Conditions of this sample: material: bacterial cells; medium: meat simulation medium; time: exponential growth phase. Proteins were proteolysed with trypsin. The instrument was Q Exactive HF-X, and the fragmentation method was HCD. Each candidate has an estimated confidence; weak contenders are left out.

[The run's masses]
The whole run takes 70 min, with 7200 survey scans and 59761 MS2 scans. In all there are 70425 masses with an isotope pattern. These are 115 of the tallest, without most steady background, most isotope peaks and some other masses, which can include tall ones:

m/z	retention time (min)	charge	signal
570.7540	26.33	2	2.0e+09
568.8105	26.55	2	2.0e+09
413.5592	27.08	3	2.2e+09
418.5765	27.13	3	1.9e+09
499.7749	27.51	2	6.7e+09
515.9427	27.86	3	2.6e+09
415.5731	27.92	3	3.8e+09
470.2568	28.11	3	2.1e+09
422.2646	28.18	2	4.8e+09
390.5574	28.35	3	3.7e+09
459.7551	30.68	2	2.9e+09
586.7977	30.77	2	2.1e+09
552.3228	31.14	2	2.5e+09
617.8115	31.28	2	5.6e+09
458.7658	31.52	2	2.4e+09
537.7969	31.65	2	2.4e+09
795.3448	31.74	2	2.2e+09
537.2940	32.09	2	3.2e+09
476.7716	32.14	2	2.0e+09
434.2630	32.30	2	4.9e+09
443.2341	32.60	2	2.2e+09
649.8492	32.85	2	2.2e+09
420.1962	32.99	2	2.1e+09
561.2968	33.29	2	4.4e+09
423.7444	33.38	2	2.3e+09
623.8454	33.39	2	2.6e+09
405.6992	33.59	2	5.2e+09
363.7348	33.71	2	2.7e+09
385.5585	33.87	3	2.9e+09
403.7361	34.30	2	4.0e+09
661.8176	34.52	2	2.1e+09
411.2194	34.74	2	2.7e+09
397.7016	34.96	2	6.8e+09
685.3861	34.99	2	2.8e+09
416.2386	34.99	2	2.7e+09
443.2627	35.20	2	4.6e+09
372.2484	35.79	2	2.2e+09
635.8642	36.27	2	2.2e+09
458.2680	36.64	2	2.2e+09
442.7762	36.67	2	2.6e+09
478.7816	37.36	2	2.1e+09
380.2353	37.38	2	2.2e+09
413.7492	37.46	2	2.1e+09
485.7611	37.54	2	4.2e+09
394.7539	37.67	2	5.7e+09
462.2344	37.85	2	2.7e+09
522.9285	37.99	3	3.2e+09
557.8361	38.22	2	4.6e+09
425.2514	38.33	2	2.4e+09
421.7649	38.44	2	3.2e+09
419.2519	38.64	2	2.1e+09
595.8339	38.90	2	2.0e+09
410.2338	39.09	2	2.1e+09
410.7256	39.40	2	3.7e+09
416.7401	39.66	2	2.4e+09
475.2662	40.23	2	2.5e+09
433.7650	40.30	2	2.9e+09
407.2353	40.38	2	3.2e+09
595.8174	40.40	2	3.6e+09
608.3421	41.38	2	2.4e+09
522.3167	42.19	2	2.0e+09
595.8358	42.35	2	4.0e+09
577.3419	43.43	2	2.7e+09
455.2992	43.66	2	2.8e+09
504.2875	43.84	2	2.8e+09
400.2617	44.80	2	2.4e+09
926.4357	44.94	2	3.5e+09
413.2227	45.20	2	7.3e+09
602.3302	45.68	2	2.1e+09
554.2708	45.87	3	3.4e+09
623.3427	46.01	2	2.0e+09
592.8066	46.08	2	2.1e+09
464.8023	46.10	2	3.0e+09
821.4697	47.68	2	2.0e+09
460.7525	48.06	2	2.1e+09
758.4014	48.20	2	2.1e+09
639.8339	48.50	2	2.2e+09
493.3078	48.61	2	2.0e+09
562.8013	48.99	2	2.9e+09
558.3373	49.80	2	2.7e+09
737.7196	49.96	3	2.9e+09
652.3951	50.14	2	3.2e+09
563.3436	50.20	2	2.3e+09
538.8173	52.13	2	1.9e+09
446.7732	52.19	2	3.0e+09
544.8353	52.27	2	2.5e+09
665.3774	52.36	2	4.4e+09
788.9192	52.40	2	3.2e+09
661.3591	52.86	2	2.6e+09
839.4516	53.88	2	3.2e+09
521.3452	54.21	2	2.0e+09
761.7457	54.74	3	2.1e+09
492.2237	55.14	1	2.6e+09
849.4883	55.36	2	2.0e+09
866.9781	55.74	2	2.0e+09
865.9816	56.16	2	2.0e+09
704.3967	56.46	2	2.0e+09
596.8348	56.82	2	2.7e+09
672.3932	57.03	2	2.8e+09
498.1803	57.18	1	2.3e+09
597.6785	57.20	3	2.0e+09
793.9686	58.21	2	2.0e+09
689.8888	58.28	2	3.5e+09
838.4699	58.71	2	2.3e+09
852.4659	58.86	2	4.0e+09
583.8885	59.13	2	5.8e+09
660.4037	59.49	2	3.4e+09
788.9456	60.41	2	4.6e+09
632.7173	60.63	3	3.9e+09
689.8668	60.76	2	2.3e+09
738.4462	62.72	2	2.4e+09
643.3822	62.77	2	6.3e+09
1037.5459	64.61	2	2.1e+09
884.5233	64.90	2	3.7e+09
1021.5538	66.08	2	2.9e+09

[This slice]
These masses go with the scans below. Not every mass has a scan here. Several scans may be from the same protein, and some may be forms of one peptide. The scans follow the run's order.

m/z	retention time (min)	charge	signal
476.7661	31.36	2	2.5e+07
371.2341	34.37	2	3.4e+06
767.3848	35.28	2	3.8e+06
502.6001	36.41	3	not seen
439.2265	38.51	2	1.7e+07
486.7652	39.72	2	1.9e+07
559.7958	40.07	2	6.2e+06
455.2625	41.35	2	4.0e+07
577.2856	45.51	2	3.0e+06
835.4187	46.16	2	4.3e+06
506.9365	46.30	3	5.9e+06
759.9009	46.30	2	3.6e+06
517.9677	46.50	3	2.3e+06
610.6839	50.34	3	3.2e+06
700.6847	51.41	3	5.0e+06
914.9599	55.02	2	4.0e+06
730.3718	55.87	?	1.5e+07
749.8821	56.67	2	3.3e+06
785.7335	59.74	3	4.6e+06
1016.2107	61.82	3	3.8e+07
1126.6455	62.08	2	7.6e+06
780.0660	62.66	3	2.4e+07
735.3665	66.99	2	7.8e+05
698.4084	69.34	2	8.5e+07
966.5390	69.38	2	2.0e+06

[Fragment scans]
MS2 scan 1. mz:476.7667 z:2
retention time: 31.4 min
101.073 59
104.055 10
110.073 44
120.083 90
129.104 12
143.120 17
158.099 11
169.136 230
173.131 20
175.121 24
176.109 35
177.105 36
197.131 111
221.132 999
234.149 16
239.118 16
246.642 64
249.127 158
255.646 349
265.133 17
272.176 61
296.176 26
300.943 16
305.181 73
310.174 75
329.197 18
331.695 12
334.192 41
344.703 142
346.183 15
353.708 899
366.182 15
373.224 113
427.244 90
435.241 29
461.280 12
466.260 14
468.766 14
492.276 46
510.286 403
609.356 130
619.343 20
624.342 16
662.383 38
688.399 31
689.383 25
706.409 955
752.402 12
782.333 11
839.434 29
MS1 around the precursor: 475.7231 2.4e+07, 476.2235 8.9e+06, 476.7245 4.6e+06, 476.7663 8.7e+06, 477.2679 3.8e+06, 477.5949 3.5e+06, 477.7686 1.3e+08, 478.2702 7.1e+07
Matched peaks: 101.073: imm Q | 129.104: y1-H2O | 173.131: a2 | 234.149: y2 | 461.280: y4 | 624.342: y5 | 752.402: y6 | 839.434: y7
Match: LSQYNISK - 0.90
From: DeoR/GlpR transcriptional regulator (iolR, A0A1D2KT05)

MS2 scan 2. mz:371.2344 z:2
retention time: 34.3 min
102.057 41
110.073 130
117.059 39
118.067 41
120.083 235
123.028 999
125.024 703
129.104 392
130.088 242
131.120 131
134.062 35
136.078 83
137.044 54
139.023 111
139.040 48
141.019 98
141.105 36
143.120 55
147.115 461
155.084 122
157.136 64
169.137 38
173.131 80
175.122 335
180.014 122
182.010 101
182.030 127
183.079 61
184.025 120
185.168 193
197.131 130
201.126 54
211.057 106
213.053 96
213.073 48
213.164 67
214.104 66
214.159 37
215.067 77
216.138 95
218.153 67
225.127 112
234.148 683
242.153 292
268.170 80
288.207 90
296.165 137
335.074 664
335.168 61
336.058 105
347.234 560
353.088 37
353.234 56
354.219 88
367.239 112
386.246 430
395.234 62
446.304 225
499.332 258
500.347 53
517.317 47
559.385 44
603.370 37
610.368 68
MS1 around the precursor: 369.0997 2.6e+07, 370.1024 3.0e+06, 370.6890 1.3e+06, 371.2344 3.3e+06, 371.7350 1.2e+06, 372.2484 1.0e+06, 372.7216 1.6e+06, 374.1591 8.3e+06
Matched peaks: none made
Match: unassigned

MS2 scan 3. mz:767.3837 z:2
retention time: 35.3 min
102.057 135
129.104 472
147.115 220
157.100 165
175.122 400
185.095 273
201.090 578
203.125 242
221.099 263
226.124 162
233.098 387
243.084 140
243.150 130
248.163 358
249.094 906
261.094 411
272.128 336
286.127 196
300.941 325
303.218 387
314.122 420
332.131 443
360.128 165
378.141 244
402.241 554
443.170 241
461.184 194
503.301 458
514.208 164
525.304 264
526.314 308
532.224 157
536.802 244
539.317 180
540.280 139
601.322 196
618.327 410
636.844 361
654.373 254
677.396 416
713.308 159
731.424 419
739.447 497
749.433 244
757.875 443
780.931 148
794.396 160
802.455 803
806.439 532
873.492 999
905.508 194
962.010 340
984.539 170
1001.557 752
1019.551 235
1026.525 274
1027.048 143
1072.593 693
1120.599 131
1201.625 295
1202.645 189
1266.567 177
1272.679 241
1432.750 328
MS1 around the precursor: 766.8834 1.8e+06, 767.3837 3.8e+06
Matched peaks: 102.057: a1 | 175.122: y1 | 233.098: a2 | 243.084: b2-H2O | 261.094: b2 | 272.128: int(AEA) | 303.218: y2 | 314.122: b3-H2O | 332.131: b3 | 443.170: b4-H2O | 461.184: b4 | 503.301: y4 | 514.208: b5-H2O | 532.224: b5 | 536.802: y10++ | 601.322: y11++ | 618.327: y5 | 636.844: y12++ | 713.308: b7-H2O | 731.424: y6 | 757.875: p-H2O++ | 802.455: y7 | 873.492: y8 | 984.539: y9-NH3 | 1001.557: y9 | 1072.593: y10 | 1201.625: y11 | 1272.679: y12
Match: EMAEAQAALDAEKR with an M+1 precursor - 0.99
From: Membrane protein insertase YidC (oxaAA, A0A2X0SB37)

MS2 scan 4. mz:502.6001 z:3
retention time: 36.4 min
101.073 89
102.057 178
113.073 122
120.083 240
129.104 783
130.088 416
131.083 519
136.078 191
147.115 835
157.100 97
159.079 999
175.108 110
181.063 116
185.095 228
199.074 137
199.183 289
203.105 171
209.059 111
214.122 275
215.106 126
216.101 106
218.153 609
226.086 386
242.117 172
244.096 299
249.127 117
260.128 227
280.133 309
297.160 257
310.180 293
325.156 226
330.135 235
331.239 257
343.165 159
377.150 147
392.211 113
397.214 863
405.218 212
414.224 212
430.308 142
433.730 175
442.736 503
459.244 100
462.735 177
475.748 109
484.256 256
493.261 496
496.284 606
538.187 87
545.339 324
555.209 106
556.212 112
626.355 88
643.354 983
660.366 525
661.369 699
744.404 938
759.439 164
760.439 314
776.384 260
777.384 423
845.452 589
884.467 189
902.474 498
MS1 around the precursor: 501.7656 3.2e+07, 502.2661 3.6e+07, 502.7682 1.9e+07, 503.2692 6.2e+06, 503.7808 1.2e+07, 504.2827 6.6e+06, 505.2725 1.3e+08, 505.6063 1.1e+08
Matched peaks: 102.057: a1 | 120.083: imm F | 130.088: y1-NH3 | 147.115: y1 | 185.095: b3-H2O++ | 203.105: a2 | 218.153: y2 | 433.730: y8-H2O++ | 442.736: y8++ | 459.244: y12+++ | 777.384: b7 | 884.467: y8
Match: ETRSFVGLHMEAK with an M+1 precursor - 0.30 / none of these - 0.70
From: DeoR/GlpR transcriptional regulator (iolR, A0A1D2KT05), if the peptide is right

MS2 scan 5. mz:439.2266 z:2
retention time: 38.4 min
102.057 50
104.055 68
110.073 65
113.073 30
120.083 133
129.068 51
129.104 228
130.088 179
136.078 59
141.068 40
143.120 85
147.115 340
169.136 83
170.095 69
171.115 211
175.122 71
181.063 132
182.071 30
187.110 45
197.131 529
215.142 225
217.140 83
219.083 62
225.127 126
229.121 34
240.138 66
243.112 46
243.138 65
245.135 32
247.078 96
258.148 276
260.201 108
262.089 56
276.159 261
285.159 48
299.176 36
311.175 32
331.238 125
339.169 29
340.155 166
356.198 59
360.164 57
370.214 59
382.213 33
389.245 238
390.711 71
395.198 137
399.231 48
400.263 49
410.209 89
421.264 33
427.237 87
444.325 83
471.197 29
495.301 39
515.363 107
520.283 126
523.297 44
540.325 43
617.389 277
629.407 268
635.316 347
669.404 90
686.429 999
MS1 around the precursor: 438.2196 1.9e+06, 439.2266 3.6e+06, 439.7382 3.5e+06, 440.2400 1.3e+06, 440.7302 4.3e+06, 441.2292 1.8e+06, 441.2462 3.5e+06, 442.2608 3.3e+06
Matched peaks: 102.057: a1 | 104.055: imm M | 129.104: y1-H2O | 130.088: y1-NH3 | 147.115: y1 | 215.142: a2 | 225.127: b2-H2O | 243.138: b2 | 258.148: y2-H2O | 276.159: y2 | 340.155: b3-H2O | 360.164: int(LDM) | 389.245: y3 | 471.197: b4-H2O | 520.283: y4 | 635.316: y5
Match: ELDMIEK - 0.99
From: DeoR/GlpR transcriptional regulator (fruR, A0A1D2KVH2)

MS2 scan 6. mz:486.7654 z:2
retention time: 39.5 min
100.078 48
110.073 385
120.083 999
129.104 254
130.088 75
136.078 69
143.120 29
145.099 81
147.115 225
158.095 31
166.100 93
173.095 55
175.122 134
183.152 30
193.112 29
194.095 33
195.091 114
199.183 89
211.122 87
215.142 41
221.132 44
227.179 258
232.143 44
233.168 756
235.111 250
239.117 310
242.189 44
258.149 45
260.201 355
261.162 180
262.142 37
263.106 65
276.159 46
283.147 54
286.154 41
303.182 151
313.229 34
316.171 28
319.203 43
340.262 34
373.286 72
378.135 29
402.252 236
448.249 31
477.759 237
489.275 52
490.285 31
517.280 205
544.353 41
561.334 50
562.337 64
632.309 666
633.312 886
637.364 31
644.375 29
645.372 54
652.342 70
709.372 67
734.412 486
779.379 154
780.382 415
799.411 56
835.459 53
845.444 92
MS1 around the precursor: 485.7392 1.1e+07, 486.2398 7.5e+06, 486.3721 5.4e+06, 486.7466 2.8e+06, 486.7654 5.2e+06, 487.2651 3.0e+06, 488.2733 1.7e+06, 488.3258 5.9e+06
Matched peaks: 110.073: imm H | 120.083: imm F | 158.095: y1-NH3 | 175.122: y1 | 211.122: a2 | 239.117: b2 | 316.171: int(PFA) | 477.759: p-H2O++ | 490.285: y4 | 637.364: y5 | 734.412: y6 | 835.459: y7
Match: HTPFAMIR - 0.90
From: NAD(P)-dependent oxidoreductase (BTBSAS_160032, A0A1D2K1K0)

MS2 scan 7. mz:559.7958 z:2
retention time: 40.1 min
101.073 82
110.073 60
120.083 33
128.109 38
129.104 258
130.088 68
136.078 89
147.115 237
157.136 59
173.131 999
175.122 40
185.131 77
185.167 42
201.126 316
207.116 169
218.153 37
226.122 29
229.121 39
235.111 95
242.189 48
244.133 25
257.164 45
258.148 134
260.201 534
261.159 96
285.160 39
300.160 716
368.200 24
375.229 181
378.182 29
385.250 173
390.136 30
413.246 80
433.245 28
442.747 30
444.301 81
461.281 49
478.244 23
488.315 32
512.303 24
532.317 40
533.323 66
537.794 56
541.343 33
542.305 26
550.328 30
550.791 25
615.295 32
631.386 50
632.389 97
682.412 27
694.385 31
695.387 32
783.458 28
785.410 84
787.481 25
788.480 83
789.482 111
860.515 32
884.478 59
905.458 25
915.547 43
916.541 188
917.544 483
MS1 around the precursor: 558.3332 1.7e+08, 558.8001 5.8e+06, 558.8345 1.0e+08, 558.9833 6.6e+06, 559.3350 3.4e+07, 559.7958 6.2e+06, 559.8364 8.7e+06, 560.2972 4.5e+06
Matched peaks: 110.073: imm H | 120.083: imm F | 129.104: y1-H2O | 130.088: y1-NH3 | 147.115: y1 | 201.126: y2-NH3 | 207.116: a2 | 218.153: y2 | 235.111: b2 | 442.747: y8++ | 478.244: y4 | 550.791: p-H2O++ | 615.295: y5 | 785.410: y7 | 884.478: y8
Match: SFVGLHMEAK - 0.98
From: DeoR/GlpR transcriptional regulator (iolR, A0A1D2KT05)

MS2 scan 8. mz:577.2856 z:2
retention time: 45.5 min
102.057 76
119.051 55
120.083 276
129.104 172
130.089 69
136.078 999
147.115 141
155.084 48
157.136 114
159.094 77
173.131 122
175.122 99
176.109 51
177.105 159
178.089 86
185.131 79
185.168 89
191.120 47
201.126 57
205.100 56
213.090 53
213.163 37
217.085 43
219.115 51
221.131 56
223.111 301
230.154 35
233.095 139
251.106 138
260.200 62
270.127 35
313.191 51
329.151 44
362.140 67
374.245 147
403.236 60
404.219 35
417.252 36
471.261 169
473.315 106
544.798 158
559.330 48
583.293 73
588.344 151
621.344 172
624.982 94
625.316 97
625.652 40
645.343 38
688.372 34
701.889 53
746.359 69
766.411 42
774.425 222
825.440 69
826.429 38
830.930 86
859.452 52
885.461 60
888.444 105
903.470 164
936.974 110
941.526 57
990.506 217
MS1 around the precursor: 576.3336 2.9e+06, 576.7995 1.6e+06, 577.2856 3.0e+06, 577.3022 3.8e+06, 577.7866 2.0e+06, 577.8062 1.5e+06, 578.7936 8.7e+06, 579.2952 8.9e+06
Matched peaks: 102.057: imm E | 129.104: y1-H2O | 130.089: y1-NH3 | 136.078: imm Y | 147.115: y1 | 159.094: imm W | 217.085: int(SE) | 223.111: a2 | 233.095: b2-H2O | 251.106: b2 | 260.200: y2 | 329.151: int(DVN) | 362.140: b3-H2O | 374.245: y3 | 473.315: y4 | 588.344: y5 | 774.425: y6 | 885.461: y7-H2O | 903.470: y7 | 990.506: y8
Match: YSEWDVNLK - 0.90
From: MFS transporter (BTBSAS_10181, A0A1D2LE94)

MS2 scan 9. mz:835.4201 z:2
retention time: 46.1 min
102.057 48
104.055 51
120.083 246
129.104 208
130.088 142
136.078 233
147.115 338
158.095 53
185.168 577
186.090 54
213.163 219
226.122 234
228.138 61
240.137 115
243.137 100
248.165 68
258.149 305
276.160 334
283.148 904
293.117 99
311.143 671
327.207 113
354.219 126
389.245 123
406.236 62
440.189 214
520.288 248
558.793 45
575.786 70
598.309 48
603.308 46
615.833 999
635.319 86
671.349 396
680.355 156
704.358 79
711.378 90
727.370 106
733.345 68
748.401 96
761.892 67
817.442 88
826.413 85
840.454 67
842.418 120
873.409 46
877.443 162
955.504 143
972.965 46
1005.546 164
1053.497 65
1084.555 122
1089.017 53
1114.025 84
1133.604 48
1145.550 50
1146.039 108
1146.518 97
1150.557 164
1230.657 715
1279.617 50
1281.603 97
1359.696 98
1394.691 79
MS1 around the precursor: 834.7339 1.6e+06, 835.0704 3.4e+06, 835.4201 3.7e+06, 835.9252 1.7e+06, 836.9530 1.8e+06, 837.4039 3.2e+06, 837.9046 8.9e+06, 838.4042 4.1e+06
Relative to scan 5, this peptide measures about 792.39 Da heavier. Shared peaks include that scan's y1, y2, y3, y4 and y5.
Matched peaks: 102.057: imm E | 104.055: imm M | 120.083: imm F | 129.104: y1-H2O | 130.088: y1-NH3 | 136.078: imm Y | 147.115: y1 | 226.122: int(PQ) | 243.137: int(EL) | 258.149: y2-H2O | 276.160: y2 | 283.148: a2 | 293.117: int(YE) | 311.143: b2 | 354.219: int(PQK) | 389.245: y3 | 440.189: b3 | 520.288: y4 | 558.793: y9-NH3++ | 575.786: b9++ | 615.833: y10++ | 635.319: y5 | 671.349: y11-H2O++ | 680.355: y11++ | 711.378: int(PQKELD) | 748.401: y6 | 761.892: y12++ | 826.413: p-H2O++ | 877.443: y7 | 1005.546: y8 | 1133.604: y9 | 1150.557: b9 | 1230.657: y10 | 1281.603: b10 | 1359.696: y11 | 1394.691: b11
Match: FYEPQKELDMIEK - 0.99
From: DeoR/GlpR transcriptional regulator (fruR, A0A1D2KVH2)
Likely interfering peptide: VINAC[Carbamidomethyl]SIAGHEAYEM[Oxidation]LGTYSATK (3+), giving 213.163: b2 | 248.165: y2 | 327.207: b3 | 406.236: y4 | 727.370: y7 | 840.454: y8

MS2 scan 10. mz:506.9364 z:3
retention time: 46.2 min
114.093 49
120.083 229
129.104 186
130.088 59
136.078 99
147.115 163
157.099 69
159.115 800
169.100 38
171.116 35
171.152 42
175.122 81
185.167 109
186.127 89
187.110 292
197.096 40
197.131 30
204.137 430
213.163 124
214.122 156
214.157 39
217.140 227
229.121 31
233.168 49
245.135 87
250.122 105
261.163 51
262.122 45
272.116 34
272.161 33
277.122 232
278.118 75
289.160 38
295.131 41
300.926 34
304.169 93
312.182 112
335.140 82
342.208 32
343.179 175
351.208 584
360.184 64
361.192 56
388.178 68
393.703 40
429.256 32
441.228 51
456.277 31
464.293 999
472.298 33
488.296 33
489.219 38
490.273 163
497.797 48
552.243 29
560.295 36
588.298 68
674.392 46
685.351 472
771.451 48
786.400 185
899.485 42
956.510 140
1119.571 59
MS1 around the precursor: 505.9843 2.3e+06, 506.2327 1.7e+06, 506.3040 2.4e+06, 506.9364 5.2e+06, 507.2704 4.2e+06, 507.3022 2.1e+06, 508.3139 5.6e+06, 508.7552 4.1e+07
Matched peaks: 120.083: imm F | 136.078: imm Y | 159.115: a2 | 169.100: b2-H2O | 175.122: y1 | 187.110: b2 | 312.182: y2 | 335.140: int(NYG) | 343.179: y5++ | 393.703: y6++ | 441.228: y3 | 560.295: y9++ | 588.298: y4 | 685.351: y5 | 786.400: y6 | 899.485: y7 | 956.510: y8 | 1119.571: y9
Match: SVVNYGLTPFEHR - 0.99
From: DeoR/GlpR transcriptional regulator (iolR, A0A1D2KT05)

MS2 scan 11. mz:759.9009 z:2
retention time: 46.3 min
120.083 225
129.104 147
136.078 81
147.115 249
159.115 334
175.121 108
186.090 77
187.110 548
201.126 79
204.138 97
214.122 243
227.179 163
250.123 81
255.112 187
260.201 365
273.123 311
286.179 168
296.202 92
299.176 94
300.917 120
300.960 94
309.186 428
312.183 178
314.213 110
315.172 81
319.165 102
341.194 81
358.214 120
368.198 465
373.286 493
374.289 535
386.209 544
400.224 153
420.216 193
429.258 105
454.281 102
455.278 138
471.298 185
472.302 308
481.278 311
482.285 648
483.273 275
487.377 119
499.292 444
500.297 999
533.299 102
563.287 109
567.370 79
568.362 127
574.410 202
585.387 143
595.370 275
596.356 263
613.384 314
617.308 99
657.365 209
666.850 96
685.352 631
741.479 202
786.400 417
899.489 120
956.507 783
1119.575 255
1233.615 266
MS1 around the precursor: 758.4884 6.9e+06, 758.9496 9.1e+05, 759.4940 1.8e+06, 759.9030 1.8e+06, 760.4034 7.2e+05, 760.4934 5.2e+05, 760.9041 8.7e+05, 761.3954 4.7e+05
The same neutral mass as scan 10, in a different charge state and at about the same time. Recurring here: that scan's b2, y1, y2, y5, y6, y7, y8 and y9.
Matched peaks: 120.083: imm F | 136.078: imm Y | 159.115: a2 | 175.121: y1 | 187.110: b2 | 286.179: b3 | 312.183: y2 | 400.224: b4 | 563.287: b5 | 617.308: y10++ | 666.850: y11++ | 685.352: y5 | 786.400: y6 | 899.489: y7 | 956.507: y8 | 1119.575: y9 | 1233.615: y10
Match: SVVNYGLTPFEHR - 0.99
From: DeoR/GlpR transcriptional regulator (iolR, A0A1D2KT05)

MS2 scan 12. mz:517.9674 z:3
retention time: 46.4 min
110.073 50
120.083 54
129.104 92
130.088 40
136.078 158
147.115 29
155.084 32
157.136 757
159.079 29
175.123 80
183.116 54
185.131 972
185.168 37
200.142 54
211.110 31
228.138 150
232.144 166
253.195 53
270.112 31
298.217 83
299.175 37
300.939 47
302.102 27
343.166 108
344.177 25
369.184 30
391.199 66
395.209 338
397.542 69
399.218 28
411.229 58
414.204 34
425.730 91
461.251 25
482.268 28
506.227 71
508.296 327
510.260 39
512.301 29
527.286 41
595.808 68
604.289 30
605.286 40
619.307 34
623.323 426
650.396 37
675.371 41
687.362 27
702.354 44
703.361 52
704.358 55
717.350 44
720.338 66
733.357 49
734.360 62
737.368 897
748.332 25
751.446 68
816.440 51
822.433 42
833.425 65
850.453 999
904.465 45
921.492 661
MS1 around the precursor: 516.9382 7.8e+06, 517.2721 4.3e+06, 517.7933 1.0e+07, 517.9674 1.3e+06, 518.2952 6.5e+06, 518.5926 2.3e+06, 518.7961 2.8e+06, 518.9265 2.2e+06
Matched peaks: 129.104: y1-H2O | 130.088: y1-NH3 | 136.078: imm Y | 147.115: y1 | 411.229: b4-NH3 | 650.396: y5 | 687.362: b6 | 751.446: y6
Match: TTKPVC[Carbamidomethyl]ITYNLLK with an M+1 precursor - 0.60 / none of these - 0.40
From: ABC transporter ATP-binding protein (fecE, A0A1D2K9J8), if the peptide is right

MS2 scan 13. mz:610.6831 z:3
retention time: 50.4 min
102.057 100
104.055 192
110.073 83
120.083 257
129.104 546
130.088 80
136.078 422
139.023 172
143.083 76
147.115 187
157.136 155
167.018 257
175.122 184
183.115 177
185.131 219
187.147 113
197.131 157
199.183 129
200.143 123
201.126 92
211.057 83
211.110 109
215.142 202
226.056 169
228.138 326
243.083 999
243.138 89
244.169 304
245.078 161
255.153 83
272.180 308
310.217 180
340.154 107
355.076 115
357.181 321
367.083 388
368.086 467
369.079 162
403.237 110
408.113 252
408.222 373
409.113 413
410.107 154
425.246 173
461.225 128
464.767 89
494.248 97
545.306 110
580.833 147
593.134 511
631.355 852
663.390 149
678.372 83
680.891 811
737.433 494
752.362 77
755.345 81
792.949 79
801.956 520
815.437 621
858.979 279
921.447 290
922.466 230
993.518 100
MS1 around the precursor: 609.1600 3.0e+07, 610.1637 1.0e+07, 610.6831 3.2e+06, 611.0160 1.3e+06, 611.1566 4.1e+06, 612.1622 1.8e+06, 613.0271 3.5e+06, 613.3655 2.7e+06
Matched peaks: 102.057: imm E | 175.122: y1 | 200.143: a2 | 211.110: b2-NH3 | 228.138: b2 | 340.154: b3-NH3 | 357.181: b3 | 545.306: y10++ | 580.833: y11++ | 631.355: y12++ | 680.891: y13++ | 737.433: y14++ | 792.949: y15-H2O++ | 801.956: y15++ | 858.979: y16++
Match: LNELVTALGASESTIRR - 0.99
From: DeoR/GlpR transcriptional regulator (fruR, A0A1D2KVH2)

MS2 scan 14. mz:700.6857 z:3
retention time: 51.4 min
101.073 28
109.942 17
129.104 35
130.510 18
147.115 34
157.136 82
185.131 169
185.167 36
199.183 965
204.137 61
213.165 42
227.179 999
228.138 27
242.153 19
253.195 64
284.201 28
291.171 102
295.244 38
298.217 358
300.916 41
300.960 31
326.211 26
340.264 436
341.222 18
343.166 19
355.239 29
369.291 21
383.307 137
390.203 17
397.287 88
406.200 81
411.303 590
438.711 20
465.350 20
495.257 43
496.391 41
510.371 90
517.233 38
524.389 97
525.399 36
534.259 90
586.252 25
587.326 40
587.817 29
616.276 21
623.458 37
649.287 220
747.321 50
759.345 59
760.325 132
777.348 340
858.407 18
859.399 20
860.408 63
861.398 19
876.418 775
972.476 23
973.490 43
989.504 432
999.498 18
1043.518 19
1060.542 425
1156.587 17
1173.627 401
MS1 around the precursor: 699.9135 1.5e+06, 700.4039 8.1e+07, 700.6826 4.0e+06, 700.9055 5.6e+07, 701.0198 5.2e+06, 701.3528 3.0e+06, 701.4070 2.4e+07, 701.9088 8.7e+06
Matched peaks: 101.073: imm Q | 129.104: y1-H2O | 147.115: y1 | 616.276: b5 | 747.321: b6 | 860.408: b7 | 973.490: b8 | 999.498: y8
Match: DRDTQMLLQQETM[Oxidation]ALYK - 0.90
From: Membrane protein insertase YidC (oxaAA, A0A2X0SB37)
Likely interfering peptide: LILAIVQDQDSGK (2+), giving 204.137: y2 | 227.179: b2 | 291.171: y3 | 340.264: b3 | 406.200: y4 | 411.303: b4 | 524.389: b5 | 534.259: y5 | 623.458: b6 | 649.287: y6 | 777.348: y7 | 876.418: y8 | 989.504: y9 | 1060.542: y10 | 1173.627: y11

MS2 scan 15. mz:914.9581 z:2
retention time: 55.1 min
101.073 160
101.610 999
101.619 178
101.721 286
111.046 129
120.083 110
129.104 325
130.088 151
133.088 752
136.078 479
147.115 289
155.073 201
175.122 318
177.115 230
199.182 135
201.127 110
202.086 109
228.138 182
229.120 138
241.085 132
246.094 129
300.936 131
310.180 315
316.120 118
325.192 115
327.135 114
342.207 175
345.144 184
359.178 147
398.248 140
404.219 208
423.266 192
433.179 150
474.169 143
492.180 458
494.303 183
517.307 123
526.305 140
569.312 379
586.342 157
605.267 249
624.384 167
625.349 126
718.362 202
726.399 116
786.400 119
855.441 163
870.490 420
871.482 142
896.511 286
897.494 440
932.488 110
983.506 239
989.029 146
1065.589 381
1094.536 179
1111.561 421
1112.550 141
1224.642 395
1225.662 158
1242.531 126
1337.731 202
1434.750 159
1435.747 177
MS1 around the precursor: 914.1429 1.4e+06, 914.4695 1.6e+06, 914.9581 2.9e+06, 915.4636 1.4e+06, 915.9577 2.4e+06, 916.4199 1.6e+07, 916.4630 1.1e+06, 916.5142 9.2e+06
Matched peaks: 101.073: imm Q | 129.104: y1-H2O | 130.088: y1-NH3 | 136.078: imm Y | 147.115: y1 | 310.180: y2 | 327.135: b3-H2O | 345.144: b3 | 423.266: y3 | 433.179: int(ETMA) | 474.169: b4-H2O | 492.180: b4 | 494.303: y4 | 605.267: b5 | 625.349: y5 | 718.362: b6 | 726.399: y6 | 855.441: y7 | 983.506: y8 | 1094.536: y9-NH3 | 1111.561: y9 | 1224.642: y10 | 1337.731: y11
Match: DTQM[Oxidation]LLQQETMALYK - 0.99
From: Membrane protein insertase YidC (oxaAA, A0A2X0SB37)

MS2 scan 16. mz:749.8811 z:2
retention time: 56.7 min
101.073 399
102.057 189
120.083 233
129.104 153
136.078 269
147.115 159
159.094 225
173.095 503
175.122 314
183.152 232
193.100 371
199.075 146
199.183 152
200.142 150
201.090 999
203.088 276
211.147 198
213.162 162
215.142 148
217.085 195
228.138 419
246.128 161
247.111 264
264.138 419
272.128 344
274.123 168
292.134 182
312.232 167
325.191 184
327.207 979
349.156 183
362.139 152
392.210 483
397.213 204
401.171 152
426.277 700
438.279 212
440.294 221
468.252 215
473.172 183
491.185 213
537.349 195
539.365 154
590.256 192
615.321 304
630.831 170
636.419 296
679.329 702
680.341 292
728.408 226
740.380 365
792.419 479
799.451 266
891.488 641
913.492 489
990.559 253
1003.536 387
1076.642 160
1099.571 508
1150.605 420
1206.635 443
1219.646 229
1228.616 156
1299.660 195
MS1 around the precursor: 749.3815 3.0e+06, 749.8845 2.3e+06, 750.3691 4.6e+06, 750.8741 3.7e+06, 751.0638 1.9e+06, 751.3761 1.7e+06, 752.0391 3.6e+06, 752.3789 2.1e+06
Matched peaks: none made
Match: unidentified

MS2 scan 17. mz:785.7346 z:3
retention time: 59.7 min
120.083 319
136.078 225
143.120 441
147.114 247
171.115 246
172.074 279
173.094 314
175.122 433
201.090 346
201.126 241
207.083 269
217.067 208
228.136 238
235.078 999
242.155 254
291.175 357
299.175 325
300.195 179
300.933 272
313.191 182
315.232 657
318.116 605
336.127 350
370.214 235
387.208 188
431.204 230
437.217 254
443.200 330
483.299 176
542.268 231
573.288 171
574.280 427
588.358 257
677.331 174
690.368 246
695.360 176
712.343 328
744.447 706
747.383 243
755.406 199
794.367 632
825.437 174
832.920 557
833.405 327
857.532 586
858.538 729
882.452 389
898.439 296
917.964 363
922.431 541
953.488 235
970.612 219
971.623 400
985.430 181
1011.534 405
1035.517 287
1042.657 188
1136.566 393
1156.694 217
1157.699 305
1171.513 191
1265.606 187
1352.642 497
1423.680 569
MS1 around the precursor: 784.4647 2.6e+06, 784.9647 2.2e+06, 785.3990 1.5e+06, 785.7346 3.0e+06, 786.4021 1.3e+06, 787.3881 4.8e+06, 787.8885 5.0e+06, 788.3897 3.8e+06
Matched peaks: 120.083: imm F | 136.078: imm Y | 143.120: int(AV-CO) | 171.115: int(AV) | 175.122: y1 | 207.083: a2 | 217.067: b2-H2O | 228.136: int(AVG) | 235.078: b2 | 242.155: int(IQ) | 299.175: int(IQG) | 313.191: int(GAIA) | 318.116: b3-H2O | 336.127: b3 | 431.204: b4-H2O | 437.217: y3 | 574.280: y4 | 690.368: b7 | 712.343: y12++ | 747.383: b8 | 794.367: y6 | 832.920: y15++ | 882.452: y16++ | 917.964: y17++ | 922.431: y7 | 953.488: y18++ | 1035.517: y8 | 1136.566: y9 | 1265.606: y10 | 1352.642: y11 | 1423.680: y12
Match: M[Oxidation]STLAAVGAIASETIQGYHFDR with an M+1 precursor - 0.99
From: DeoR/GlpR transcriptional regulator (fruR, A0A1D2KVH2)

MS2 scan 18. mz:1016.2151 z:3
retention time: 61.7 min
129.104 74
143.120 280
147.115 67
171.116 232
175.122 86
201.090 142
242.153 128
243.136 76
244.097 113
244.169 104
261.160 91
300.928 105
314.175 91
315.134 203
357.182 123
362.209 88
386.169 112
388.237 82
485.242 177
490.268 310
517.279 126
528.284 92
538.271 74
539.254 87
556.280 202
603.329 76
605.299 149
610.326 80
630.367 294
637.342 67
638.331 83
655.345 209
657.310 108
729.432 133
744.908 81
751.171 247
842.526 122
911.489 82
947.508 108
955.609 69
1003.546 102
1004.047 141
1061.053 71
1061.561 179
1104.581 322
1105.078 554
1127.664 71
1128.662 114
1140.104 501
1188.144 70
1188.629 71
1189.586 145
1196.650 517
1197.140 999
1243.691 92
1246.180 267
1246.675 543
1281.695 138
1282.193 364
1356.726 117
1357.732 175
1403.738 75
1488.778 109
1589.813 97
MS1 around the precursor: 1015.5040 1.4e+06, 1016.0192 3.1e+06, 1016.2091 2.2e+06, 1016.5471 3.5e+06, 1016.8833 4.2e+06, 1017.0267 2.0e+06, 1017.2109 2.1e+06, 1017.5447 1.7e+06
Matched peaks: 129.104: y1-H2O | 143.120: a2 | 147.115: y1 | 171.116: b2 | 242.153: b3 | 244.097: int(DGA) | 261.160: y2 | 315.134: int(ADQ) | 357.182: b4 | 362.209: y3 | 485.242: b5 | 490.268: y5 | 528.284: a6 | 538.271: b6-H2O | 539.254: b6-NH3 | 556.280: b6 | 605.299: y6 | 637.342: b7-H2O | 638.331: b7-NH3 | 655.345: b7 | 911.489: y17++ | 1003.546: y19++ | 1004.047: y19++ isotope | 1061.053: y20++ | 1104.581: y21++ | 1105.078: y21++ isotope | 1140.104: y22++ | 1189.586: y12 | 1196.650: y23++ | 1246.180: y24++ | 1246.675: y24++ isotope | 1281.695: y25++ | 1282.193: y25++ isotope
Match: GIADQAVLASDLAYTIVRPGTLTDDGATNK - 0.99
From: NAD(P)-dependent oxidoreductase (BTBSAS_160032, A0A1D2K1K0)
Likely interfering peptide: AEIETMNDGDILVLENVR (2+), giving 175.122: y1 | 201.090: b2 | 314.175: b3 | 388.237: y3 | 517.279: y4 | 630.367: y5 | 729.432: y6 | 842.526: y7 | 955.609: y8 | 1127.664: y10 | 1356.726: y12

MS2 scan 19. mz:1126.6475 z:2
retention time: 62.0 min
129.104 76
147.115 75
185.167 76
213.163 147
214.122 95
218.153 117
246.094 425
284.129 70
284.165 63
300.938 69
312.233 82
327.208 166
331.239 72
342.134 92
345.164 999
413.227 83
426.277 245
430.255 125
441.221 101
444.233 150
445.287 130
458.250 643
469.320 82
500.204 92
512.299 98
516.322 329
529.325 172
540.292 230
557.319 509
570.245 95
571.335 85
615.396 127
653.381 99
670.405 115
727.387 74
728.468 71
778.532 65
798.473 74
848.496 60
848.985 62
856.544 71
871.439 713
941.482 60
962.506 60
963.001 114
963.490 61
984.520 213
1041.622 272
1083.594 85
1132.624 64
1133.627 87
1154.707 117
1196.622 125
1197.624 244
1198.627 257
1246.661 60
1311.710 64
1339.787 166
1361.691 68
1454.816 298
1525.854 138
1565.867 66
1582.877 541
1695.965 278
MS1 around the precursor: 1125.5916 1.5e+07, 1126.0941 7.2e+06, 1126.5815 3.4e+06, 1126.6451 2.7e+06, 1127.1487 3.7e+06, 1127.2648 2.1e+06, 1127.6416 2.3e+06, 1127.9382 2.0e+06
Matched peaks: 129.104: y1-H2O | 147.115: y1 | 185.167: int(VL-CO) | 213.163: int(VL) | 214.122: int(NV) | 218.153: y2 | 246.094: b2 | 312.233: int(VLV) | 327.208: int(NVL) | 331.239: y3 | 345.164: b3 | 426.277: int(NVLV) | 430.255: a4 | 441.221: b4-NH3 | 445.287: y4 | 458.250: b4 | 516.322: y5 | 529.325: a5 | 540.292: b5-NH3 | 557.319: b5 | 615.396: y6 | 653.381: b6-NH3 | 670.405: b6 | 798.473: b8 | 856.544: y8 | 1041.622: y10 | 1154.707: y11 | 1339.787: y13 | 1454.816: y14 | 1525.854: y15 | 1582.877: y16 | 1695.965: y17
Match: MNVLVIGAN[Deamidated]GQIGQQLVANIAK - 0.98
From: NAD(P)-dependent oxidoreductase (BTBSAS_160032, A0A1D2K1K0)

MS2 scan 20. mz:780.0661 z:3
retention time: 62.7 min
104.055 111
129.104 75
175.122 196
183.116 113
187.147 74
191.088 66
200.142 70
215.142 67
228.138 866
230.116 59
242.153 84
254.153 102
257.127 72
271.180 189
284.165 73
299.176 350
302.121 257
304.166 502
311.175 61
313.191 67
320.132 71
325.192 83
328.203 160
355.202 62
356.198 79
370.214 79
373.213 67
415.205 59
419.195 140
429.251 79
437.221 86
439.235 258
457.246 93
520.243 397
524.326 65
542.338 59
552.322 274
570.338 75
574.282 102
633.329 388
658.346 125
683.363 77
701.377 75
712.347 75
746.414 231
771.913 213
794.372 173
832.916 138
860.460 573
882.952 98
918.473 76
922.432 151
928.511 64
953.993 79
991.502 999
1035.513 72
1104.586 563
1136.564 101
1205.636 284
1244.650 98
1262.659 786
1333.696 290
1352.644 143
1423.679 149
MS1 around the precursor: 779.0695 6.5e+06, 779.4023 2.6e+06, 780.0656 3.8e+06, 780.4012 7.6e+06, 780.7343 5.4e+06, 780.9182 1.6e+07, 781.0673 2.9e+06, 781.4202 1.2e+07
Matched peaks: 104.055: imm M | 175.122: y1 | 191.088: a2 | 302.121: b3-H2O | 320.132: b3 | 415.205: b4-H2O | 437.221: y3 | 574.282: y4 | 712.347: y12++ | 794.372: y6 | 832.916: y15++ | 922.432: y7 | 1035.513: y8 | 1136.564: y9 | 1352.644: y11 | 1423.679: y12
Match: MSTLAAVGAIASETIQGYHFDR - 0.99
From: DeoR/GlpR transcriptional regulator (fruR, A0A1D2KVH2)
Likely interfering peptide: AGVAGTLMNLLTDER (2+), giving 228.138: b3 | 299.176: b4 | 304.166: y2 | 356.198: b5 | 419.195: y3 | 457.246: b6 | 520.243: y4 | 570.338: b7 | 633.329: y5 | 701.377: b8 | 746.414: y6 | 860.460: y7 | 928.511: b10 | 991.502: y8 | 1104.586: y9 | 1205.636: y10 | 1262.659: y11 | 1333.696: y12

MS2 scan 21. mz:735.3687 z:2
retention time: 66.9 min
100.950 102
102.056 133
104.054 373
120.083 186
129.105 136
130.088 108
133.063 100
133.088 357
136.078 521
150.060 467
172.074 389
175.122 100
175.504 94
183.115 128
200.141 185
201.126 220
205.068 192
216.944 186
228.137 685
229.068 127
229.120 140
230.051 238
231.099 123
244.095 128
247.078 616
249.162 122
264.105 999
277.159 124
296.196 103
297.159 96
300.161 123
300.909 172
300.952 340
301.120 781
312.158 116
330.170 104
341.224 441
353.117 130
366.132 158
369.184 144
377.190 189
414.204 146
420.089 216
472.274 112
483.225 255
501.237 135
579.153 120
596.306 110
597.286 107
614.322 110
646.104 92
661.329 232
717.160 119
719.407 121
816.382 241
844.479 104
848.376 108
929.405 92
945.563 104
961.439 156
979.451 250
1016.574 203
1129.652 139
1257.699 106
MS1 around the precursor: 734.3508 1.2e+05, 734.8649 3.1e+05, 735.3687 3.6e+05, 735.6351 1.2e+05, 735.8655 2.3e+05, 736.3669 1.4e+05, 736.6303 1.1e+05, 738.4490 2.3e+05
Matched peaks: 102.056: imm E | 104.054: imm M | 136.078: imm Y | 150.060: y1 | 172.074: b2 | 183.115: int(LS-H2O) | 200.141: int(LN-CO) | 201.126: int(LS) | 228.137: int(LN) | 247.078: y2-NH3 | 249.162: int(YL-CO) | 264.105: y2 | 277.159: int(YL) | 300.161: int(GEL) | 301.120: b3 | 312.158: int(ELS-H2O) | 330.170: int(ELS) | 341.224: int(LLN) | 366.132: int(SDY) | 377.190: y3 | 414.204: b4 | 483.225: b5-H2O | 501.237: b5 | 596.306: b6-H2O | 614.322: b6 | 816.382: b8 | 961.439: b9-H2O | 979.451: b9
Match: NGELSLSDYLLNM with an M+1 precursor - 0.99
From: NAD(P)-dependent oxidoreductase (BTBSAS_160032, A0A1D2K1K0)

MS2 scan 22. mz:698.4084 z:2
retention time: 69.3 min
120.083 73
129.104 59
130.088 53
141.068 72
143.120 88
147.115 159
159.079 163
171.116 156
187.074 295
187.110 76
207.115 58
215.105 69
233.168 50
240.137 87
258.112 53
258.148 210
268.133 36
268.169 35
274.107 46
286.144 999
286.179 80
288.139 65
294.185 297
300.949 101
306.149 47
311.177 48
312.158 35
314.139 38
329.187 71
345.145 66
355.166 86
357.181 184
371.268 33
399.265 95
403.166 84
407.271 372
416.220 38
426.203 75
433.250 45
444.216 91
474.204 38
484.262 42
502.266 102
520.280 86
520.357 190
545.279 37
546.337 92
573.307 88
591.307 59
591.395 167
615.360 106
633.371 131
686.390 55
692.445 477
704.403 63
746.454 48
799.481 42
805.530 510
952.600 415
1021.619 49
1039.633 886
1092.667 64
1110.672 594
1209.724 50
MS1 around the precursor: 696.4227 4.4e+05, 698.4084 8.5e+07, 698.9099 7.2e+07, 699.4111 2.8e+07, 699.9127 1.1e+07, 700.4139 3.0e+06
Matched peaks: 120.083: imm F | 129.104: y1-H2O | 130.088: y1-NH3 | 143.120: int(VA-CO) | 147.115: y1 | 159.079: a2 | 171.116: int(VA) | 187.074: b2 | 187.110: int(DV-CO) | 215.105: int(DV) | 258.148: a3 | 268.133: b3-H2O | 268.169: int(LTA-H2O) | 286.144: b3 | 286.179: int(LTA) | 288.139: int(ASF-H2O) | 294.185: y2 | 306.149: int(ASF) | 329.187: a4 | 357.181: b4 | 399.265: int(LTAI) | 407.271: y3 | 416.220: a5 | 426.203: b5-H2O | 433.250: int(FLTA) | 444.216: b5 | 520.357: y4 | 591.395: y5 | 692.445: y6 | 805.530: y7 | 952.600: y8 | 1021.619: y9-H2O | 1039.633: y9 | 1092.667: y10-H2O | 1110.672: y10
Match: ADVASFLTAILFK - 0.99
From: NAD(P)-dependent oxidoreductase (BTBSAS_160032, A0A1D2K1K0)

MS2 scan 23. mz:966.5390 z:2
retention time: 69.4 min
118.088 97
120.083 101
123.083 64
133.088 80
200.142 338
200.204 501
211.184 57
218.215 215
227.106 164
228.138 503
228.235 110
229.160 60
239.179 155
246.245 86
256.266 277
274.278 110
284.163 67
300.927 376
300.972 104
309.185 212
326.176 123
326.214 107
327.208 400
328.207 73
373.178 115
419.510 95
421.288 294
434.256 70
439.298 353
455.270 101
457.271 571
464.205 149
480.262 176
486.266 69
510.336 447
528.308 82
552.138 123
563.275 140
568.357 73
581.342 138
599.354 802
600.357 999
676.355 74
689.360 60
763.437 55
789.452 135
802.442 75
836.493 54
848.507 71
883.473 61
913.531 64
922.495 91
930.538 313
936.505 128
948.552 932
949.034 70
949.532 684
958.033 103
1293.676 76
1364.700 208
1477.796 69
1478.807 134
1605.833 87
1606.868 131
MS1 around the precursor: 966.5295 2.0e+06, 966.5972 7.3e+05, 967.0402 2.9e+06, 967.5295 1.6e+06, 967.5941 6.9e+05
Matched peaks: 120.083: imm F | 200.142: a2 | 228.138: b2 | 327.208: b3 | 455.270: b4 | 464.205: y4 | 563.275: y5 | 568.357: b5 | 676.355: y6 | 789.452: y7 | 883.473: b8 | 936.505: y8 | 958.033: p-NH3++ | 1293.676: y11 | 1364.700: y12 | 1477.796: y13 | 1605.833: y14
Match: NLVQIADEIFLLVDDSK - 0.99
From: DeoR/GlpR transcriptional regulator (iolR, A0A1D2KT05)

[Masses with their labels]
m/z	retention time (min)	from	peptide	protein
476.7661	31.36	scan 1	LSQYNISK	iolR
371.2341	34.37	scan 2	not assigned	-
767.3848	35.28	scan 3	EMAEAQAALDAEKR with an M+1 precursor	oxaAA
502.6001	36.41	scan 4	ETRSFVGLHMEAK with an M+1 precursor (only a guess)	iolR, if the peptide is right
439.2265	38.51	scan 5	ELDMIEK	fruR
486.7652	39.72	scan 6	HTPFAMIR	NAD(P)-dependent oxidoreductase (A0A1D2K1K0)
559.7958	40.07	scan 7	SFVGLHMEAK	iolR
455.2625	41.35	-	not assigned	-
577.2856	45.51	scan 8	YSEWDVNLK	MFS transporter (A0A1D2LE94)
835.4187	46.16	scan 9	FYEPQKELDMIEK	fruR
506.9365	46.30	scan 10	SVVNYGLTPFEHR	iolR
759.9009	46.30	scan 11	SVVNYGLTPFEHR	iolR
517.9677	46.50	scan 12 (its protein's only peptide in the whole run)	TTKPVC[Carbamidomethyl]ITYNLLK with an M+1 precursor (uncertain)	fecE, if the peptide is right (rests on one peptide)
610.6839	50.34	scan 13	LNELVTALGASESTIRR	fruR
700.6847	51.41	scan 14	DRDTQMLLQQETM[Oxidation]ALYK	oxaAA
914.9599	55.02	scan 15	DTQM[Oxidation]LLQQETMALYK	oxaAA
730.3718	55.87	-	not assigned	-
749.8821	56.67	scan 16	not assigned	-
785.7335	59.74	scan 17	M[Oxidation]STLAAVGAIASETIQGYHFDR with an M+1 precursor	fruR
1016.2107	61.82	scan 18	GIADQAVLASDLAYTIVRPGTLTDDGATNK	NAD(P)-dependent oxidoreductase (A0A1D2K1K0)
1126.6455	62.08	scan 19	MNVLVIGAN[Deamidated]GQIGQQLVANIAK	NAD(P)-dependent oxidoreductase (A0A1D2K1K0)
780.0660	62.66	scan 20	MSTLAAVGAIASETIQGYHFDR	fruR
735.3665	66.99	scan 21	NGELSLSDYLLNM with an M+1 precursor	NAD(P)-dependent oxidoreductase (A0A1D2K1K0)
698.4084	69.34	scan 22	ADVASFLTAILFK	NAD(P)-dependent oxidoreductase (A0A1D2K1K0)
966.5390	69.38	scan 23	NLVQIADEIFLLVDDSK	iolR

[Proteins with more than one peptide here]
- Scans 1, 7, 10, 11 and 23: 4 peptides of DeoR/GlpR transcriptional regulator (iolR, A0A1D2KT05). These scans cover residues 57-69, 149-166 and 193-209 of its 252 residues. Scan 4 may belong here too.
- Scans 3, 14 and 15: 3 peptides of Membrane protein insertase YidC (oxaAA, A0A2X0SB37). These scans cover residues 112-128 and 259-272 of its 295 residues.
- Scans 5, 9, 13, 17 and 20: 4 peptides of DeoR/GlpR transcriptional regulator (fruR, A0A1D2KVH2). These scans cover residues 22-38, 59-71 and 145-166 of its 248 residues.
- Scans 6, 18, 19, 21 and 22: 5 peptides of NAD(P)-dependent oxidoreductase (BTBSAS_160032, A0A1D2K1K0). These scans cover residues 1-22, 26-33, 131-160, 175-187 and 199-211 of its 211 residues.